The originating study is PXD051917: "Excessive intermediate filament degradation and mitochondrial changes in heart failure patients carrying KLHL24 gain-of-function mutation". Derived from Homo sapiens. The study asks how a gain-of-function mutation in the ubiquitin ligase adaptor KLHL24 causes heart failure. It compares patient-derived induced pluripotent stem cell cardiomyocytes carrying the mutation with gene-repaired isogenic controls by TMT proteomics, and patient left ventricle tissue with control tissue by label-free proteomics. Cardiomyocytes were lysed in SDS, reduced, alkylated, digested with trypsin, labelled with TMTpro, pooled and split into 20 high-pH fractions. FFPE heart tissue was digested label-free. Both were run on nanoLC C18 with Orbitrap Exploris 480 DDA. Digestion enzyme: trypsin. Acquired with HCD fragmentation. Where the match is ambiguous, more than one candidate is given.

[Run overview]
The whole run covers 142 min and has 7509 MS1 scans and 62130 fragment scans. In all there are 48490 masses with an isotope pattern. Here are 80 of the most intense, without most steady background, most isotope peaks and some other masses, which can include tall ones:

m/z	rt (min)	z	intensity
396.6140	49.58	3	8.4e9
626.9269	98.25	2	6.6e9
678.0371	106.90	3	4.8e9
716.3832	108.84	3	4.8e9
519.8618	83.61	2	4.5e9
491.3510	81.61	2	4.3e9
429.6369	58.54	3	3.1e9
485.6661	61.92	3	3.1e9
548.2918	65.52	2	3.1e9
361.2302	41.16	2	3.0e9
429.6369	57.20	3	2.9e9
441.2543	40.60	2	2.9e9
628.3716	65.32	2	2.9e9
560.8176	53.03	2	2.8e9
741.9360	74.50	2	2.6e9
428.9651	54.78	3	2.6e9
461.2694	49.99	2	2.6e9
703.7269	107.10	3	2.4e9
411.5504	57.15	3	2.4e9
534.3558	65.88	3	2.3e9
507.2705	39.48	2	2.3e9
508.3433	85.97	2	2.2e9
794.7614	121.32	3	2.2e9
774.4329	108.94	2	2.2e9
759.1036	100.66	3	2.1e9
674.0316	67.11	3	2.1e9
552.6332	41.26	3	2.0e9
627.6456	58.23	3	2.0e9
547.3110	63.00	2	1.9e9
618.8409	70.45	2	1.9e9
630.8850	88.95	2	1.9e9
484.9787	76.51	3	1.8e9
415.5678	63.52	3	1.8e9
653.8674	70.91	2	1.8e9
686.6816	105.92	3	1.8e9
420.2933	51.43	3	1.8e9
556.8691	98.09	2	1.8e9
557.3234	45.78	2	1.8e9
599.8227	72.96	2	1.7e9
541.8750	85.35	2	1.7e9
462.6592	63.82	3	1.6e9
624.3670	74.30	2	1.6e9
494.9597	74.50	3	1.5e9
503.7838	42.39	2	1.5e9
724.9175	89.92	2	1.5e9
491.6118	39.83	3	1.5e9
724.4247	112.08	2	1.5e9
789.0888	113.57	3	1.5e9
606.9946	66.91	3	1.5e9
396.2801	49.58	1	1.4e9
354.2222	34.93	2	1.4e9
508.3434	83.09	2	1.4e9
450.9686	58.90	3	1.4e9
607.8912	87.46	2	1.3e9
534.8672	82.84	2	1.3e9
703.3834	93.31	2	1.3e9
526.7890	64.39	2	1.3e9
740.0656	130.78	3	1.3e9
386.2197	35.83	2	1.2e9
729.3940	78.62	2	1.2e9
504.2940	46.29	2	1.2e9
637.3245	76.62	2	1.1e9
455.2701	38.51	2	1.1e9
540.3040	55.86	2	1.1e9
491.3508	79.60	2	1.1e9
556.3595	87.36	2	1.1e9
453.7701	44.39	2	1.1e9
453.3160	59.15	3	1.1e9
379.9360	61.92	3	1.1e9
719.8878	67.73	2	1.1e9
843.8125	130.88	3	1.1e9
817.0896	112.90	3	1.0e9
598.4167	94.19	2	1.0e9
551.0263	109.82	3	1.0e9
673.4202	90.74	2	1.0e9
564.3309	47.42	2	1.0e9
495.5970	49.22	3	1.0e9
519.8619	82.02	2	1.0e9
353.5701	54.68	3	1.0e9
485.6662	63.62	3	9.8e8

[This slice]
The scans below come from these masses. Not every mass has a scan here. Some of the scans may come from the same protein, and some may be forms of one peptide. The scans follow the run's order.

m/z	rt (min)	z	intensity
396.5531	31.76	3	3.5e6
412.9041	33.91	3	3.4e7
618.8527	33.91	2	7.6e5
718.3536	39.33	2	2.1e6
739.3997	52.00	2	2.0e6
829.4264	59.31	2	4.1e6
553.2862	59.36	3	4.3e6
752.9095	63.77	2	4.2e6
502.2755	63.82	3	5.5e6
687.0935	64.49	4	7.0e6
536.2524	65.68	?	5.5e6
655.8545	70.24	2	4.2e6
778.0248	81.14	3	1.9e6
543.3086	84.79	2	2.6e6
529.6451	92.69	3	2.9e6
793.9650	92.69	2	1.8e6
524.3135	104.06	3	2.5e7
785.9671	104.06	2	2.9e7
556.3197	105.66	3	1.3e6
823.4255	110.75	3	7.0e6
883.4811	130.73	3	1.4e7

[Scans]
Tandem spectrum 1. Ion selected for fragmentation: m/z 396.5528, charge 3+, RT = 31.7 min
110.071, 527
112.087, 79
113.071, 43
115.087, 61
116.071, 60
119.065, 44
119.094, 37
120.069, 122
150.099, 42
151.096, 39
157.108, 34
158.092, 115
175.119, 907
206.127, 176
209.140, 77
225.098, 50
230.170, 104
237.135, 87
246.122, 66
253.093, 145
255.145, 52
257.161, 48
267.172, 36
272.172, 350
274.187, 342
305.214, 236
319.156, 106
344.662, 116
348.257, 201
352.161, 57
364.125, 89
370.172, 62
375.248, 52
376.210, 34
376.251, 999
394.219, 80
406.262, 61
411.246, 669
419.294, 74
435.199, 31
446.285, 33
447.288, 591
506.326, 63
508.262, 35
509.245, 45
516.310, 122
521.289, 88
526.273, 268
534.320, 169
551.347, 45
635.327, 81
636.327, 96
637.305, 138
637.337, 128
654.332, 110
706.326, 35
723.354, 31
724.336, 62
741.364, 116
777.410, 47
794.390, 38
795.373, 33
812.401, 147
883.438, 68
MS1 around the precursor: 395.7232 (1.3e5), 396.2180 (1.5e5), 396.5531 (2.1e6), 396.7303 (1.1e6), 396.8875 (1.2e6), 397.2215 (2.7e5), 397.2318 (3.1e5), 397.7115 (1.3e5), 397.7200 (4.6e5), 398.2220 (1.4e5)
Matched peaks: y1+ (175.119), y2+ (274.187), y3+ (411.246), y3++ (206.127), y4+ (526.273), y5+ (654.332), y6+ (741.364), y7+ (812.401), b1+ (376.251), b2+ (447.288), b3+ (534.320), b5+ (777.410), y1-H2O+ (157.108), y1-NH3+ (158.092), y2-NH3+ (257.161), y3-NH3+ (394.219), y4-H2O+ (508.262), y4-NH3+ (509.245), y5-H2O+ (636.327), y5-NH3+ (637.305), y5-NH3++ (319.156), y6-H2O+ (723.354), y6-NH3+ (724.336), y7-H2O+ (794.390), y7-NH3+ (795.373), b3-H2O+ (516.310), a1+ (348.257), a2+ (419.294), a3+ (506.326), HV-CO internal (209.140), DH-CO internal (225.098), HV internal (237.135), DH internal (253.093), DHV internal (352.161), Imm-H (110.071), Imm-R-NH3 (112.087), intact tag (305.214)
Proposed peptide: [+304.2071]-AASQDHVR
Posterior probability: 0.99
Alternative assignments: n/a
Protein: Nitric oxide synthase-interacting protein (NOSIP, Q9Y314)

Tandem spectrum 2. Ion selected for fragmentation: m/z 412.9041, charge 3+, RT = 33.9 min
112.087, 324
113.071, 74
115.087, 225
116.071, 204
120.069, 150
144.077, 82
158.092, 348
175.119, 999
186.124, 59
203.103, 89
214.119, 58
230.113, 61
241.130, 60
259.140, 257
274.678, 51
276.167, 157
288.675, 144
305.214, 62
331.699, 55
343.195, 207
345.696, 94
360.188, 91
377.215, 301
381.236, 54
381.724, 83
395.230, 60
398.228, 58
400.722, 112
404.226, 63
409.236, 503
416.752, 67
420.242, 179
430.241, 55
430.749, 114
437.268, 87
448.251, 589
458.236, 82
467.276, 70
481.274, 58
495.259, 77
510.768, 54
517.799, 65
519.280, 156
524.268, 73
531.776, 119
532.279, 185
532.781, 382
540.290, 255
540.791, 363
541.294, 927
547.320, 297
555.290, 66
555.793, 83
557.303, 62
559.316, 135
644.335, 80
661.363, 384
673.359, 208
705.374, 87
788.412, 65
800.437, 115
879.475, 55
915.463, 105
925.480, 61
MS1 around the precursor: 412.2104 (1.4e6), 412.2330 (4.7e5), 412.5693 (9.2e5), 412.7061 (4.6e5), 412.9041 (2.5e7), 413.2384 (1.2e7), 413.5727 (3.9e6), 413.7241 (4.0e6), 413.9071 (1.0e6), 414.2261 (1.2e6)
Matched peaks: y1+ (175.119), y2+ (276.167), y3+ (377.215), y4+ (448.251), y5+ (547.320), y6+ (661.363), y7++ (409.236), b1+ (420.242), b2++ (288.675), b3++ (345.696), b4++ (395.230), b5++ (430.749), b6++ (481.274), y1-NH3+ (158.092), y2-NH3+ (259.140), y3-NH3+ (360.188), y4-H2O+ (430.241), y6-NH3+ (644.335), y7-NH3+ (800.437), y7-NH3++ (400.722), b2-NH3+ (559.316), b3-NH3+ (673.359), NV-CO internal (186.124), TT internal (203.103), NV internal (214.119), Imm-R-NH3 (112.087), intact tag (305.214)
Proposed peptide: [+304.2071]-DRNVATTR
Posterior probability: 0.99
Alternative assignments: n/a
Protein: Glycogen phosphorylase, liver form (PYGL, P06737)

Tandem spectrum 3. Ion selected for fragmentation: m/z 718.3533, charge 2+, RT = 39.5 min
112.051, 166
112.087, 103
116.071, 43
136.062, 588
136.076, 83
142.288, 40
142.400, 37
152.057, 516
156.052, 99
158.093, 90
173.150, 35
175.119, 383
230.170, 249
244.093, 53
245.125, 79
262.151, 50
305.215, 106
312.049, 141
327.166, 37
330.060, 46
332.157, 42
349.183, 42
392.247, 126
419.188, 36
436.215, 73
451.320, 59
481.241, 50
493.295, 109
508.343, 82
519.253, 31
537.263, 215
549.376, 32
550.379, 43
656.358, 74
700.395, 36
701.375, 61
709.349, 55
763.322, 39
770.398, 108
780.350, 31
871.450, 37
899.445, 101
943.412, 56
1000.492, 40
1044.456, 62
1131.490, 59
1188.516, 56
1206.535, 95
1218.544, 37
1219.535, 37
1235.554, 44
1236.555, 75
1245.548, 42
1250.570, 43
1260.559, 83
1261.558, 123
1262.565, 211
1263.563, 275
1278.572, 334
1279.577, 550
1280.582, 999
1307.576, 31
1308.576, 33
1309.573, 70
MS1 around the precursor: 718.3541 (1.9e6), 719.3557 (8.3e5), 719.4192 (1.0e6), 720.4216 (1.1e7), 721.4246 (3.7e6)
Matched peaks: y1+ (175.119), y2+ (262.151), y3+ (349.183), y4+ (436.215), y5+ (537.263), y7+ (780.350), y8+ (943.412), y9+ (1044.456), b1+ (392.247), b2+ (493.295), b3+ (656.358), b4+ (770.398), b5+ (899.445), b6+ (1000.492), y1-NH3+ (158.093), y2-NH3+ (245.125), y3-NH3+ (332.157), y4-NH3+ (419.188), y5-H2O+ (519.253), y7-NH3+ (763.322), a5+ (871.450), parent-H2O++ (709.349), Imm-R-NH3 (112.087), Imm-Y (136.076), intact tag (305.215)
Proposed peptide: [+304.2071]-STYNETSSSR
Posterior probability: 0.99
Alternative assignments: n/a
Protein: Serine/threonine/tyrosine-interacting-like protein 2 (STYXL2, Q5VZP5)

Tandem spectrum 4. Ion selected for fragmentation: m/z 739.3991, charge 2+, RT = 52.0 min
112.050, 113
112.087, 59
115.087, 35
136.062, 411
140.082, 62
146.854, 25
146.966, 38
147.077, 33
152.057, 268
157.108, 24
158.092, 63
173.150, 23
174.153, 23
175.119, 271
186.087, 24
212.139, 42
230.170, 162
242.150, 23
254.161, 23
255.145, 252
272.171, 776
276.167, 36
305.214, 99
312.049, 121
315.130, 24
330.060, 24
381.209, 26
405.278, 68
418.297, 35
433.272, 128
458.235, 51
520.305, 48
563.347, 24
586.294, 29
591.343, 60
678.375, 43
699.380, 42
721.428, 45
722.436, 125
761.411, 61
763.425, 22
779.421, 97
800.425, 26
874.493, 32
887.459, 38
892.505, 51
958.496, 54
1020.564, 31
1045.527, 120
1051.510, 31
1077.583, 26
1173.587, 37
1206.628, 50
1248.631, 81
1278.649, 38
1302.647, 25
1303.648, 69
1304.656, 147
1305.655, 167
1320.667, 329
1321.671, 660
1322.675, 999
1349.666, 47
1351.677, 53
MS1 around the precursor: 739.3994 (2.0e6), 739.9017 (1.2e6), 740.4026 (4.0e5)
Matched peaks: y1+ (175.119), y2+ (272.171), y4+ (458.235), y5+ (586.294), y6+ (699.380), y7+ (800.425), y8+ (887.459), y9+ (958.496), y10+ (1045.527), b1+ (433.272), b2+ (520.305), b3+ (591.343), b4+ (678.375), b5+ (779.421), b6+ (892.505), b7+ (1020.564), b8+ (1077.583), b9+ (1206.628), y1-H2O+ (157.108), y1-NH3+ (158.092), y2-H2O+ (254.161), y2-NH3+ (255.145), b5-H2O+ (761.411), b6-H2O+ (874.493), a1+ (405.278), a3+ (563.347), QGE internal (315.130), Imm-R-NH3 (112.087), intact tag (305.214)
Proposed peptide: [+304.2071]-QSASTLQGEPR
Posterior probability: 0.99
Alternative assignments: n/a
Protein: Isoform Beta of cGMP-dependent protein kinase 1 (PRKG1, Q13976-2)

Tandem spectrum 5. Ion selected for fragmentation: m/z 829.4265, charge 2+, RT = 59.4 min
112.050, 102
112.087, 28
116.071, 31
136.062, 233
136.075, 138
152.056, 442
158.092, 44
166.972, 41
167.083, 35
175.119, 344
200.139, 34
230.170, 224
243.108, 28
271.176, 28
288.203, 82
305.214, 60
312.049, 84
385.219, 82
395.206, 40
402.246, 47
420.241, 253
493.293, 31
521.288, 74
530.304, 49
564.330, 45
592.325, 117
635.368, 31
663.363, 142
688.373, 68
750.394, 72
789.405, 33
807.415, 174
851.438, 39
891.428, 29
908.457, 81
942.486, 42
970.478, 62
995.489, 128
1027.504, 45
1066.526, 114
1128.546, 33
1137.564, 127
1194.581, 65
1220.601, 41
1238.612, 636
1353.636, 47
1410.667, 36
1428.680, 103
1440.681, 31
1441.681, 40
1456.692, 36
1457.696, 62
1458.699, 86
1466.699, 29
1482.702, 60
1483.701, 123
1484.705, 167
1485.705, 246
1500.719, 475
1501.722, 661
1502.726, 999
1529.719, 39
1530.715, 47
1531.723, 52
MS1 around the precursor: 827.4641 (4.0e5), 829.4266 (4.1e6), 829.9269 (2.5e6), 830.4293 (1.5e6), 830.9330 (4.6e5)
Matched peaks: y1+ (175.119), y2+ (288.203), y3+ (402.246), y4+ (530.304), y6+ (688.373), y7+ (851.438), y8+ (908.457), y9+ (995.489), y10+ (1066.526), y11+ (1137.564), y12+ (1238.612), b1+ (420.241), b2+ (521.288), b3+ (592.325), b4+ (663.363), b5+ (750.394), b6+ (807.415), b7+ (970.478), b8+ (1027.504), b9+ (1128.546), y1-NH3+ (158.092), y2-NH3+ (271.176), y3-NH3+ (385.219), y8-NH3+ (891.428), y12-H2O+ (1220.601), b6-H2O+ (789.405), b12-NH3+ (1466.699), a2+ (493.293), a3+ (564.330), a4+ (635.368), a7+ (942.486), QN internal (243.108), Imm-R-NH3 (112.087), Imm-Y (136.075), intact tag (305.214)
Proposed peptide: [+304.2071]-DTAASGYGTQNIR
Posterior probability: 0.99
Alternative assignments: n/a
Protein: Nitric oxide synthase-interacting protein (NOSIP, Q9Y314)

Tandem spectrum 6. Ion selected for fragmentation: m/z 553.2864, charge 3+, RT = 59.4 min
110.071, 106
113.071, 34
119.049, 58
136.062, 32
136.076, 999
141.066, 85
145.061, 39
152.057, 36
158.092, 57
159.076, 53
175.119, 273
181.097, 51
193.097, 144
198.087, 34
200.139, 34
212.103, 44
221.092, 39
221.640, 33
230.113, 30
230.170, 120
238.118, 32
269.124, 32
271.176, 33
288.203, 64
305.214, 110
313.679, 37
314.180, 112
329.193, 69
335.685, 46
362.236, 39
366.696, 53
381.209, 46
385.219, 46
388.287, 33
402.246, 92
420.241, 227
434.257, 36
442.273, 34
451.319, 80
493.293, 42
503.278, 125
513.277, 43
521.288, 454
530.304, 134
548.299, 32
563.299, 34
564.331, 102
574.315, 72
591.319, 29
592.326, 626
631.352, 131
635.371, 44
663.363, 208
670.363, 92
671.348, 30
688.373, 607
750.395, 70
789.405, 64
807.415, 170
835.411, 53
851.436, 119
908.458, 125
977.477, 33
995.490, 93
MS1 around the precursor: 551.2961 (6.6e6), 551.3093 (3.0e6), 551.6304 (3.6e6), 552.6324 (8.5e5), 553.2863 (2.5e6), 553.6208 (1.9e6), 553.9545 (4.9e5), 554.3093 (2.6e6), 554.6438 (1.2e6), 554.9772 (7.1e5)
Same neutral mass as scan 5, in a different charge state and at about the same time. Shared peaks include that scan's y1+, y2+, y3+, y4+, y6+, y7+, y8+ and y9+.
Matched peaks: y1+ (175.119), y2+ (288.203), y3+ (402.246), y4+ (530.304), y5+ (631.352), y6+ (688.373), y7+ (851.436), y8+ (908.458), y9+ (995.490), b1+ (420.241), b2+ (521.288), b3+ (592.326), b4+ (663.363), b5+ (750.395), b6+ (807.415), y1-NH3+ (158.092), y2-NH3+ (271.176), y3-NH3+ (385.219), y4-NH3+ (513.277), y6-H2O+ (670.363), y6-NH3+ (671.348), y6-H2O++ (335.685), y9-H2O+ (977.477), b2-H2O+ (503.278), b3-H2O+ (574.315), b6-H2O+ (789.405), a2+ (493.293), a3+ (564.331), a4+ (635.371), AS-H2O internal (141.066), SG internal (145.061), AS internal (159.076), GY-CO internal (193.097), TQ-H2O internal (212.103), GY internal (221.092), TQ internal (230.113), Imm-Y (136.076), intact tag (305.214)
Proposed peptide: [+304.2071]-DTAASGYGTQNIR
Posterior probability: 0.99
Alternative assignments: n/a
Protein: Nitric oxide synthase-interacting protein (NOSIP, Q9Y314)

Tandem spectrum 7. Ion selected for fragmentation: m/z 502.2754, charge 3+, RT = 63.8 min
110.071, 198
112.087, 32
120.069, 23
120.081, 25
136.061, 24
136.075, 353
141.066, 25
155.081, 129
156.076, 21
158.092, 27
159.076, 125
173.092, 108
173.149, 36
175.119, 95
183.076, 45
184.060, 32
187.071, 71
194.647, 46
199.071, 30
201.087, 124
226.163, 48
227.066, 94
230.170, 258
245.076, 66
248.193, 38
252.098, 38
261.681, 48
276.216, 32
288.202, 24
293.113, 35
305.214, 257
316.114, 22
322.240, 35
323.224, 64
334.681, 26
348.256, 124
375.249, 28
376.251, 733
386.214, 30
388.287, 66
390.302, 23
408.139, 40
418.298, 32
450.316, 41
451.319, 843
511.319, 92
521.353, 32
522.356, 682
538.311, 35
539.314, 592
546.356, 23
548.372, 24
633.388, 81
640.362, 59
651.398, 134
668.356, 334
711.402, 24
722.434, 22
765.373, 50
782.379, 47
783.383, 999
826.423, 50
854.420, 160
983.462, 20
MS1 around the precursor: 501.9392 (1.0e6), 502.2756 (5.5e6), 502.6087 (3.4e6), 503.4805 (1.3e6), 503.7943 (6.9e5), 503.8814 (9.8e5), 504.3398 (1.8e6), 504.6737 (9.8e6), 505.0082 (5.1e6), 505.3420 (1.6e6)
Matched peaks: y1+ (451.319), y1++ (226.163), y2+ (522.356), y2++ (261.681), y3+ (651.398), y4+ (722.434), b1+ (376.251), b2+ (539.314), b3+ (668.356), b4+ (783.383), b5+ (854.420), b6+ (983.462), y3-H2O+ (633.388), b4-H2O+ (765.373), a1+ (348.256), a2+ (511.319), a3+ (640.362), a5+ (826.423), DA-CO internal (159.076), AE-CO internal (173.092), AE-H2O internal (183.076), DA internal (187.071), AE internal (201.087), ED-H2O internal (227.066), ED internal (245.076), YE internal (293.113), EDA internal (316.114), YED internal (408.139), Imm-Y (136.075), intact tag (305.214)
Proposed peptide: [+304.2071]-AYEDAEAK[+304.2071]
Posterior probability: 0.99
Alternative assignments: n/a
Protein: Isoform Beta of cGMP-dependent protein kinase 1 (PRKG1, Q13976-2) (or a close relative)

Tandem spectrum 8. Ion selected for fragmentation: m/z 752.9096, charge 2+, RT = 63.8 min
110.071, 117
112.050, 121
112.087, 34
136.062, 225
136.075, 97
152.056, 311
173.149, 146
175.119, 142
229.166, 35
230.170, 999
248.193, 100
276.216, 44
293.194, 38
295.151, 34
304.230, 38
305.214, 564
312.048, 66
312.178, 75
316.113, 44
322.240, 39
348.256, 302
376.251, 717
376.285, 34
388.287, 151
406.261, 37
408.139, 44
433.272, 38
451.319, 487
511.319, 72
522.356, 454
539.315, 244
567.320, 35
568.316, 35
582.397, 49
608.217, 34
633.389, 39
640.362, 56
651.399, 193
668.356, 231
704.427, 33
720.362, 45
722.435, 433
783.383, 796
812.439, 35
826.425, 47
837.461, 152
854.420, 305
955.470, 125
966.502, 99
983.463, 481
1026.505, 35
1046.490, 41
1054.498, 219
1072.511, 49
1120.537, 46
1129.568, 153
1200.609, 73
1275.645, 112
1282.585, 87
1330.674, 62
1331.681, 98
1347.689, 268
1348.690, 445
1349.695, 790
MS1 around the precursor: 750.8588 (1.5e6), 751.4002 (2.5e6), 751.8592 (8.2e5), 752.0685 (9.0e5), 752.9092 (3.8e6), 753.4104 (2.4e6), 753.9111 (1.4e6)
Same neutral mass as scan 7, in a different charge state and at about the same time. Shared peaks include that scan's b3+, b4+, b5+, b6+, y1+, y2+, y3+ and y4+.
Matched peaks: y1+ (451.319), y2+ (522.356), y3+ (651.399), y4+ (722.435), y5+ (837.461), y6+ (966.502), y7+ (1129.568), b1+ (376.251), b2+ (539.315), b3+ (668.356), b4+ (783.383), b5+ (854.420), b6+ (983.463), b7+ (1054.498), y3-H2O+ (633.389), y4-H2O+ (704.427), a1+ (348.256), a2+ (511.319), a3+ (640.362), a5+ (826.425), a6+ (955.470), a7+ (1026.505), EDA internal (316.113), YED internal (408.139), Imm-Y (136.075), intact tag (305.214)
Proposed peptide: [+304.2071]-AYEDAEAK[+304.2071]
Posterior probability: 0.99
Alternative assignments: n/a
Protein: Isoform Beta of cGMP-dependent protein kinase 1 (PRKG1, Q13976-2) (or a close relative)

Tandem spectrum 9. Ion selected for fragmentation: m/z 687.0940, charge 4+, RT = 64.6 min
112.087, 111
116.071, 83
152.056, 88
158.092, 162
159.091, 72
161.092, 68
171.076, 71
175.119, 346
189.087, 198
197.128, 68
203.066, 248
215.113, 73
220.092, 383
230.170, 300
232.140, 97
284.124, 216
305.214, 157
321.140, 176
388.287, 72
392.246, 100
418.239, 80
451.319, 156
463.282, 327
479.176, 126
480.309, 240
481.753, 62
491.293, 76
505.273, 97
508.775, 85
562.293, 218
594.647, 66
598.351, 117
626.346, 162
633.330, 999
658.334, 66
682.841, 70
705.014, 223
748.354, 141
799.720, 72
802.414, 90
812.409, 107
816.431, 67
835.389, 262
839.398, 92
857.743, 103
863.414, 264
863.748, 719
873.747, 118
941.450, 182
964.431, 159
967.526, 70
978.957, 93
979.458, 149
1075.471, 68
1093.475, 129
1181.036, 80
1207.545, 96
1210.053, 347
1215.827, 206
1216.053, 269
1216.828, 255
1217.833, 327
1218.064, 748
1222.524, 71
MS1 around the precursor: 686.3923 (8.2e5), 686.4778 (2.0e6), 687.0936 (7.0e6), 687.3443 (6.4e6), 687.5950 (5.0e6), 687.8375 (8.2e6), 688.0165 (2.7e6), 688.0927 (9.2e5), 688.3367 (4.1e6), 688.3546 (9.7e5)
Matched peaks: y1+ (175.119), y2+ (232.140), y4+ (418.239), y5+ (505.273), y6+ (562.293), y7+ (633.330), y8+ (748.354), y9+ (835.389), y10+ (964.431), y11+ (1093.475), y12+ (1222.524), b1+ (491.293), b5++ (481.753), b9+++ (594.647), b12+++ (705.014), y1-NH3+ (158.092), y2-NH3+ (215.113), y11-H2O+ (1075.471), b4-NH3+ (816.431), parent-NH3++++ (682.841), Imm-R-NH3 (112.087), Imm-W (159.091), intact tag (305.214)
Proposed peptide: [+304.2071]-WGREEEK[+304.2071]EEESDAGSSVGR
Posterior probability: 0.99
Alternative assignments: n/a
Protein: Serine/threonine/tyrosine-interacting-like protein 2 (STYXL2, Q5VZP5)

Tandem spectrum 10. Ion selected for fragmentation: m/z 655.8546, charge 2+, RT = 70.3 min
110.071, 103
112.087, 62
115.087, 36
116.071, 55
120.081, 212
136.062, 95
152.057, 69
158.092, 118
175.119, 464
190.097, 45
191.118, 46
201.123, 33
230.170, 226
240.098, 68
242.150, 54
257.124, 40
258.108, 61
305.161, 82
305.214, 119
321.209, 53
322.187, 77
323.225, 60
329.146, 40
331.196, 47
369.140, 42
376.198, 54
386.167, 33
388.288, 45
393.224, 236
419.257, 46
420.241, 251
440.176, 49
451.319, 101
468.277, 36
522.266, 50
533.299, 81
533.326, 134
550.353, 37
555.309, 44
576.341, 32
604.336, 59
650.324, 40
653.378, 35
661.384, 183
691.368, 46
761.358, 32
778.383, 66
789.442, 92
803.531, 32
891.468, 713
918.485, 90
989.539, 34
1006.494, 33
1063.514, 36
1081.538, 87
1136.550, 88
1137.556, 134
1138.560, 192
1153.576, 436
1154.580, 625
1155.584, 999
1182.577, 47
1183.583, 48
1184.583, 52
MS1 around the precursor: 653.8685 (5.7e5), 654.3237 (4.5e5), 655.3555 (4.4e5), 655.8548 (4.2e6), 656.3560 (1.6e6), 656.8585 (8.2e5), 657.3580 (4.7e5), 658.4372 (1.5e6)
Matched peaks: y1+ (175.119), y2+ (322.187), y3+ (393.224), y4+ (522.266), y5+ (650.324), y6+ (778.383), y7+ (891.468), b1+ (420.241), b2+ (533.326), b3+ (661.384), b4+ (789.442), b5+ (918.485), y1-NH3+ (158.092), y2-NH3+ (305.161), y3-NH3+ (376.198), y6-NH3+ (761.358), QEA internal (329.146), QQE internal (386.167), Imm-R-NH3 (112.087), Imm-F (120.081), intact tag (305.214)
Proposed peptide: [+304.2071]-DIQQEAFR
Posterior probability: 0.99
Alternative assignments: n/a
Protein: Ectonucleoside triphosphate diphosphohydrolase 4 (ENTPD4, Q9Y227)

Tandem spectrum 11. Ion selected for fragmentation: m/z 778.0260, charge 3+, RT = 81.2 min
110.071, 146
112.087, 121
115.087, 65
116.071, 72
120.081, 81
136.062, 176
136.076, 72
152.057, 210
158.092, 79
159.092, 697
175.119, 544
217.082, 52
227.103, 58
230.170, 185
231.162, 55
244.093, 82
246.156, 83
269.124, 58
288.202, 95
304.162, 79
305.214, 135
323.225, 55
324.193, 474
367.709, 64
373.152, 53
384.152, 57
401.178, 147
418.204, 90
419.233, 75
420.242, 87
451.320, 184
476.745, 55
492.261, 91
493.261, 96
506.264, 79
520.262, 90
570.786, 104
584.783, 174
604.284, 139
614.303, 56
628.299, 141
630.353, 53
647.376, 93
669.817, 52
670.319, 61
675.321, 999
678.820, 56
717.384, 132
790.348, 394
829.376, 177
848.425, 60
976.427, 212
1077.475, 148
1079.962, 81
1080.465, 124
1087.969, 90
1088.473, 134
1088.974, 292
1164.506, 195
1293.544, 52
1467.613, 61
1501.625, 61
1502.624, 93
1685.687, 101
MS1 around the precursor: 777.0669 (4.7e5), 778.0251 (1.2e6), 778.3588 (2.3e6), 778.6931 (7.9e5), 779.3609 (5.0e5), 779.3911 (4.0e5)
Matched peaks: y1+ (175.119), y2+ (304.162), y3+ (418.204), y4+ (604.284), y5+ (675.321), y6+ (790.348), y7+ (976.427), y8+ (1077.475), y9+ (1164.506), y10+ (1293.544), y12+ (1467.613), y14+ (1685.687), b1++ (231.162), b3+ (647.376), b3++ (324.193), b4++ (367.709), b6++ (476.745), b7++ (520.262), b8++ (584.783), b9++ (628.299), b10++ (678.820), b12++ (829.376), y1-NH3+ (158.092), y3-NH3+ (401.178), b3-NH3+ (630.353), b4-NH3+ (717.384), b5-NH3+ (848.425), b10-H2O++ (669.817), SE internal (217.082), NE internal (244.093), WDA internal (373.152), Imm-R-NH3 (112.087), Imm-W (159.092), intact tag (305.214), b10-H2O++ isotope (670.319)
Proposed peptide: [+304.2071]-RADSMSSESTWDAWNER
Posterior probability: 0.99
Alternative assignments: n/a
Protein: Serine/threonine/tyrosine-interacting-like protein 2 (STYXL2, Q5VZP5)

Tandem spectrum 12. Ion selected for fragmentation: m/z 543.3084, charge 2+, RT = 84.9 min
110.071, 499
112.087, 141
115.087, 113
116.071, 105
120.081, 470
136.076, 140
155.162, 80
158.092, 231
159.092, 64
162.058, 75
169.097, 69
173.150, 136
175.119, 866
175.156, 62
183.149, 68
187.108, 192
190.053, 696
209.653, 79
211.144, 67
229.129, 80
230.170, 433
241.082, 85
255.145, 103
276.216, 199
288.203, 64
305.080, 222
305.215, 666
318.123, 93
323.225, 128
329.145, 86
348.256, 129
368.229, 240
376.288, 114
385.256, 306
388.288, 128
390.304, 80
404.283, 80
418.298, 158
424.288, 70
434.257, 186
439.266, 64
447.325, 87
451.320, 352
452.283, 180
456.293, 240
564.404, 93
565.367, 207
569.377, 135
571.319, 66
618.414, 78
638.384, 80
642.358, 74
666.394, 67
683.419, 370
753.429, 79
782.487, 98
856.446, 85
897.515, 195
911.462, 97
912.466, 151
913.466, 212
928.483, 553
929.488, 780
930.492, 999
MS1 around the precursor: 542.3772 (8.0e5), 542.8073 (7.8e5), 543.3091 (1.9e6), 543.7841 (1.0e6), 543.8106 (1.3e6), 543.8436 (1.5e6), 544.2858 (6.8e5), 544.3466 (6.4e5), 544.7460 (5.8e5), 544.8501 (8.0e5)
Matched peaks: y1+ (175.119), b1+ (452.283), b2+ (565.367), b4+ (753.429), y1-NH3+ (158.092), y2-NH3+ (229.129), a1+ (424.288), Imm-R-NH3 (112.087), Imm-F (120.081), intact tag (305.215)
Proposed peptide: [+304.2071]-FLMGSAR
Posterior probability: 0.95
Alternative assignments: n/a
Protein: Transmembrane and coiled-coil domain-containing protein 3 (TMCO3, Q6UWJ1)

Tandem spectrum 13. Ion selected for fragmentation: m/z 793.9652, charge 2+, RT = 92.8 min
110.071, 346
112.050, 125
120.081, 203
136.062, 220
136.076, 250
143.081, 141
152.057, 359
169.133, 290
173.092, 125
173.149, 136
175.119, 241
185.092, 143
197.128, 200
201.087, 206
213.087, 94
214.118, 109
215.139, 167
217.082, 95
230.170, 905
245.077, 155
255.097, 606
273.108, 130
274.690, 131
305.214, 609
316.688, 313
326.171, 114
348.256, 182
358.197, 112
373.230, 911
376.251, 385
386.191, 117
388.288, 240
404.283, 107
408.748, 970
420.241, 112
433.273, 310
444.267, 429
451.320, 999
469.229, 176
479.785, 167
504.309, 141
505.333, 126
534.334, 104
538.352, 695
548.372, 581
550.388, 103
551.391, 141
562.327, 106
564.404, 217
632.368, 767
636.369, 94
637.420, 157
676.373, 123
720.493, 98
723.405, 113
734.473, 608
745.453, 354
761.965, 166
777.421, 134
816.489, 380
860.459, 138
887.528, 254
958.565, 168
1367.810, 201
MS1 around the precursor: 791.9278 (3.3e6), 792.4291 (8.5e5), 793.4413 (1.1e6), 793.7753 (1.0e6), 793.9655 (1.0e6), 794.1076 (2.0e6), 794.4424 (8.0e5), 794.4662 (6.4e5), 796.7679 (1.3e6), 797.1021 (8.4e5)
Matched peaks: y1+ (451.320), y2+ (564.404), b1+ (376.251), b2+ (562.327), b3+ (676.373), b4+ (777.421), b5-CH4SO+ (860.459), a1+ (348.256), a2+ (534.334), parent-CH4SO++ (761.965), intact tag (305.214)
Proposed peptide: [+304.2071]-AWNTM[+15.9949]VLK[+304.2071]
Posterior probability: 0.90
Alternative assignments: n/a
Protein: Glycogen phosphorylase, liver form (PYGL, P06737)

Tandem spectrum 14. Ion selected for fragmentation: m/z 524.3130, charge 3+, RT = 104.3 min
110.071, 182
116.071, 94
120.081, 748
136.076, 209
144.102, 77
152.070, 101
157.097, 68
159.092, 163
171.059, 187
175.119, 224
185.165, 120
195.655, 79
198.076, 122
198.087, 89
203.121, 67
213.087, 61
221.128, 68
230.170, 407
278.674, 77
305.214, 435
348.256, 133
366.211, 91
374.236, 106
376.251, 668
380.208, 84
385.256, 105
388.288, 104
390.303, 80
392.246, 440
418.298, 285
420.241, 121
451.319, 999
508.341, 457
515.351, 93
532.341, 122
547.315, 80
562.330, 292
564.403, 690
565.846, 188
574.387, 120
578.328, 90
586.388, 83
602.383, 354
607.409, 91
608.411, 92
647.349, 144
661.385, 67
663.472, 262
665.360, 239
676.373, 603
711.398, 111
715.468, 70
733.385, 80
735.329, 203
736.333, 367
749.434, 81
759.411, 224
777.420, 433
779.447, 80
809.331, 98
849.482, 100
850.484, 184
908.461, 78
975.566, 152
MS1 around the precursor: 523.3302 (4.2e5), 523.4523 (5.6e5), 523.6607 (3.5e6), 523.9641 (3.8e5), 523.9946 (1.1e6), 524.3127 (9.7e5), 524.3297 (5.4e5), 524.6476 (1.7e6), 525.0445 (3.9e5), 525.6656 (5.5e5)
Relative to scan 13, this peptide measures about 16.00 Da lighter. The peaks in common include scan 13's b1+, b2+, b3+, b4+, y1+ and y2+.
Matched peaks: y1+ (451.319), y2+ (564.403), y3+ (663.472), b1+ (376.251), b2+ (562.330), b3+ (676.373), b4+ (777.420), b5+ (908.461), b4-H2O+ (759.411), a1+ (348.256), Imm-W (159.092), intact tag (305.214)
Proposed peptide: [+304.2071]-AWNTMVLK[+304.2071]
Posterior probability: 0.99
Alternative assignments: n/a
Protein: Glycogen phosphorylase, liver form (PYGL, P06737)

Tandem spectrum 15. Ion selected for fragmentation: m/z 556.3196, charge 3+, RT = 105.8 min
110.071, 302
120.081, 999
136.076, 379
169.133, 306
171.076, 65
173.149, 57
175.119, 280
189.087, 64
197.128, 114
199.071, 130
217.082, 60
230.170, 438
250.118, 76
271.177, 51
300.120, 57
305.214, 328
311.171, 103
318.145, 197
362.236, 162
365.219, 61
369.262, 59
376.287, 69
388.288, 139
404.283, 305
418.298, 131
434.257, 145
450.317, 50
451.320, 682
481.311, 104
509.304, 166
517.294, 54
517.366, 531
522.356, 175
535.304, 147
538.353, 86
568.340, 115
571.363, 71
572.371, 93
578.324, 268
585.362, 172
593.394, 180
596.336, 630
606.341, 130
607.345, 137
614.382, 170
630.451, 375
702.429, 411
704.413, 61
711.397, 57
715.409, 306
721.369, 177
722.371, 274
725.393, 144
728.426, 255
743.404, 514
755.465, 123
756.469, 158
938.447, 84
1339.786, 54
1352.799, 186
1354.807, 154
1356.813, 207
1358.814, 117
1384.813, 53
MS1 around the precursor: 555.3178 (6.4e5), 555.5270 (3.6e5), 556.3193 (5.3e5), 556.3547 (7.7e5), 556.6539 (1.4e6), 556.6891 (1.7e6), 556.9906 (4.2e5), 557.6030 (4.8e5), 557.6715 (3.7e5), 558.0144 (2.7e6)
Matched peaks: y1+ (451.320), y2+ (614.382), y3+ (728.426), b1+ (362.236), b2+ (509.304), b3+ (596.336), b4+ (743.404), y3-NH3+ (711.397), b3-H2O+ (578.324), b4-H2O+ (725.393), a2+ (481.311), a3+ (568.340), a4+ (715.409), PVN internal (311.171), Imm-F (120.081), Imm-Y (136.076), intact tag (305.214)
Proposed peptide: [+304.2071]-GFSFPVNYK[+304.2071]
Posterior probability: 0.99
Alternative assignments: n/a
Protein: Ectonucleoside triphosphate diphosphohydrolase 4 (ENTPD4, Q9Y227)

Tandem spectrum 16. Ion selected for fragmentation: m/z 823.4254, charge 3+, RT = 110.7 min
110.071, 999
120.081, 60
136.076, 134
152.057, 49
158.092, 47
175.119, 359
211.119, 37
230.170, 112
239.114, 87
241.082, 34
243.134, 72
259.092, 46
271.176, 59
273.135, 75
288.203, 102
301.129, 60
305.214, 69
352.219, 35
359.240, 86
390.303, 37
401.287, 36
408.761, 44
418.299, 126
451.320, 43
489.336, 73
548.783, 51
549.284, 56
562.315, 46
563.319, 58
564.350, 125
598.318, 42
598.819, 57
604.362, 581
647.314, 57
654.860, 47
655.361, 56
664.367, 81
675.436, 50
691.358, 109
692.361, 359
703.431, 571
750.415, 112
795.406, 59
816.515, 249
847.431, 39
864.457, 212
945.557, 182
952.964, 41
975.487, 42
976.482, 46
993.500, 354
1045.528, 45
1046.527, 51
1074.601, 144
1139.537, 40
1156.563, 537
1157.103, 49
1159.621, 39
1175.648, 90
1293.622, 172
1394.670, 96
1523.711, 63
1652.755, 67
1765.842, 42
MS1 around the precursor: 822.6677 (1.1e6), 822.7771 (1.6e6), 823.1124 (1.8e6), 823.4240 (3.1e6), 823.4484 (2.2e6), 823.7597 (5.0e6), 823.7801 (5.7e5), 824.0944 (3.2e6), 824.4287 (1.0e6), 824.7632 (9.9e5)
Matched peaks: y1+ (175.119), y2+ (288.203), y3+ (401.287), y4+ (564.350), y6+ (750.415), y7+ (864.457), y8+ (993.500), y9+ (1156.563), y10+ (1293.622), y10++ (647.314), y11+ (1394.670), y12+ (1523.711), y13+ (1652.755), y14+ (1765.842), b1+ (418.299), b2+ (489.336), b3+ (604.362), b4+ (703.431), b5+ (816.515), b6+ (945.557), b7+ (1074.601), b8+ (1175.648), b14++ (952.964), y1-NH3+ (158.092), y2-NH3+ (271.176), y7-NH3+ (847.431), y8-H2O+ (975.487), y8-NH3+ (976.482), y9-NH3+ (1139.537), a1+ (390.303), a4+ (675.436), TH-CO internal (211.119), TH internal (239.114), EE-H2O internal (241.082), LE internal (243.134), EE internal (259.092), HY-CO internal (273.135), HY internal (301.129), Imm-H (110.071), Imm-Y (136.076), intact tag (305.214)
Proposed peptide: [+304.2071]-LADVLEETHYENGEYIIR
Posterior probability: 0.99
Alternative assignments: n/a
Protein: Isoform Beta of cGMP-dependent protein kinase 1 (PRKG1, Q13976-2) (or a close relative)

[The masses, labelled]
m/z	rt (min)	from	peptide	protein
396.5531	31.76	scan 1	[+304.2071]-AASQDHVR	NOSIP
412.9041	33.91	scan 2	[+304.2071]-DRNVATTR	PYGL
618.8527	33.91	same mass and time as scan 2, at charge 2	[+304.2071]-DRNVATTR	PYGL
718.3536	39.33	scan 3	[+304.2071]-STYNETSSSR	STYXL2
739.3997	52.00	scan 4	[+304.2071]-QSASTLQGEPR	PRKG1
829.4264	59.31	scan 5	[+304.2071]-DTAASGYGTQNIR	NOSIP
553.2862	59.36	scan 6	[+304.2071]-DTAASGYGTQNIR	NOSIP
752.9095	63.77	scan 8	[+304.2071]-AYEDAEAK[+304.2071]	PRKG1 (or a close relative)
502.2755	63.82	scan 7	[+304.2071]-AYEDAEAK[+304.2071]	PRKG1 (or a close relative)
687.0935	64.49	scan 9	[+304.2071]-WGREEEK[+304.2071]EEESDAGSSVGR	STYXL2
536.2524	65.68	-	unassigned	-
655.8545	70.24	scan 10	[+304.2071]-DIQQEAFR	ENTPD4
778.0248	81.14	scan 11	[+304.2071]-RADSMSSESTWDAWNER	STYXL2
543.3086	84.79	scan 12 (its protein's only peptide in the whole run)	[+304.2071]-FLMGSAR	TMCO3 (rests on one peptide)
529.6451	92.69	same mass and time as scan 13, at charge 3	[+304.2071]-AWNTM[+15.9949]VLK[+304.2071]	PYGL
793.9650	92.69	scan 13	[+304.2071]-AWNTM[+15.9949]VLK[+304.2071]	PYGL
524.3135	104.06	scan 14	[+304.2071]-AWNTMVLK[+304.2071]	PYGL
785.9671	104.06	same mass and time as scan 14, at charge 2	[+304.2071]-AWNTMVLK[+304.2071]	PYGL
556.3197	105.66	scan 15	[+304.2071]-GFSFPVNYK[+304.2071]	ENTPD4
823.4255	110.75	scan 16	[+304.2071]-LADVLEETHYENGEYIIR	PRKG1 (or a close relative)
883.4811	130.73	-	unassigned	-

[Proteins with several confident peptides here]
- Scans 1, 5 and 6: 2 peptides of Nitric oxide synthase-interacting protein (NOSIP, Q9Y314). These scans cover residues 22-34 and 105-112 of its 301 residues.
- Scans 2, 13 and 14: 2 peptides of Glycogen phosphorylase, liver form (PYGL, P06737). These scans cover residues 43-50 and 797-804 of its 847 residues.
- Scans 3, 9 and 11: 3 peptides of Serine/threonine/tyrosine-interacting-like protein 2 (STYXL2, Q5VZP5). These scans cover residues 411-429, 467-483 and 1024-1033 of its 1158 residues.
- Scans 4, 7, 8 and 16: 3 peptides of Isoform Beta of cGMP-dependent protein kinase 1 (PRKG1, Q13976-2). These scans cover residues 63-73, 248-265 and 350-357 of its 686 residues. 2 of the peptides could also come from a close relative.
- Scans 10 and 15: 2 peptides of Ectonucleoside triphosphate diphosphohydrolase 4 (ENTPD4, Q9Y227). These scans cover residues 503-511 and 542-549 of its 616 residues.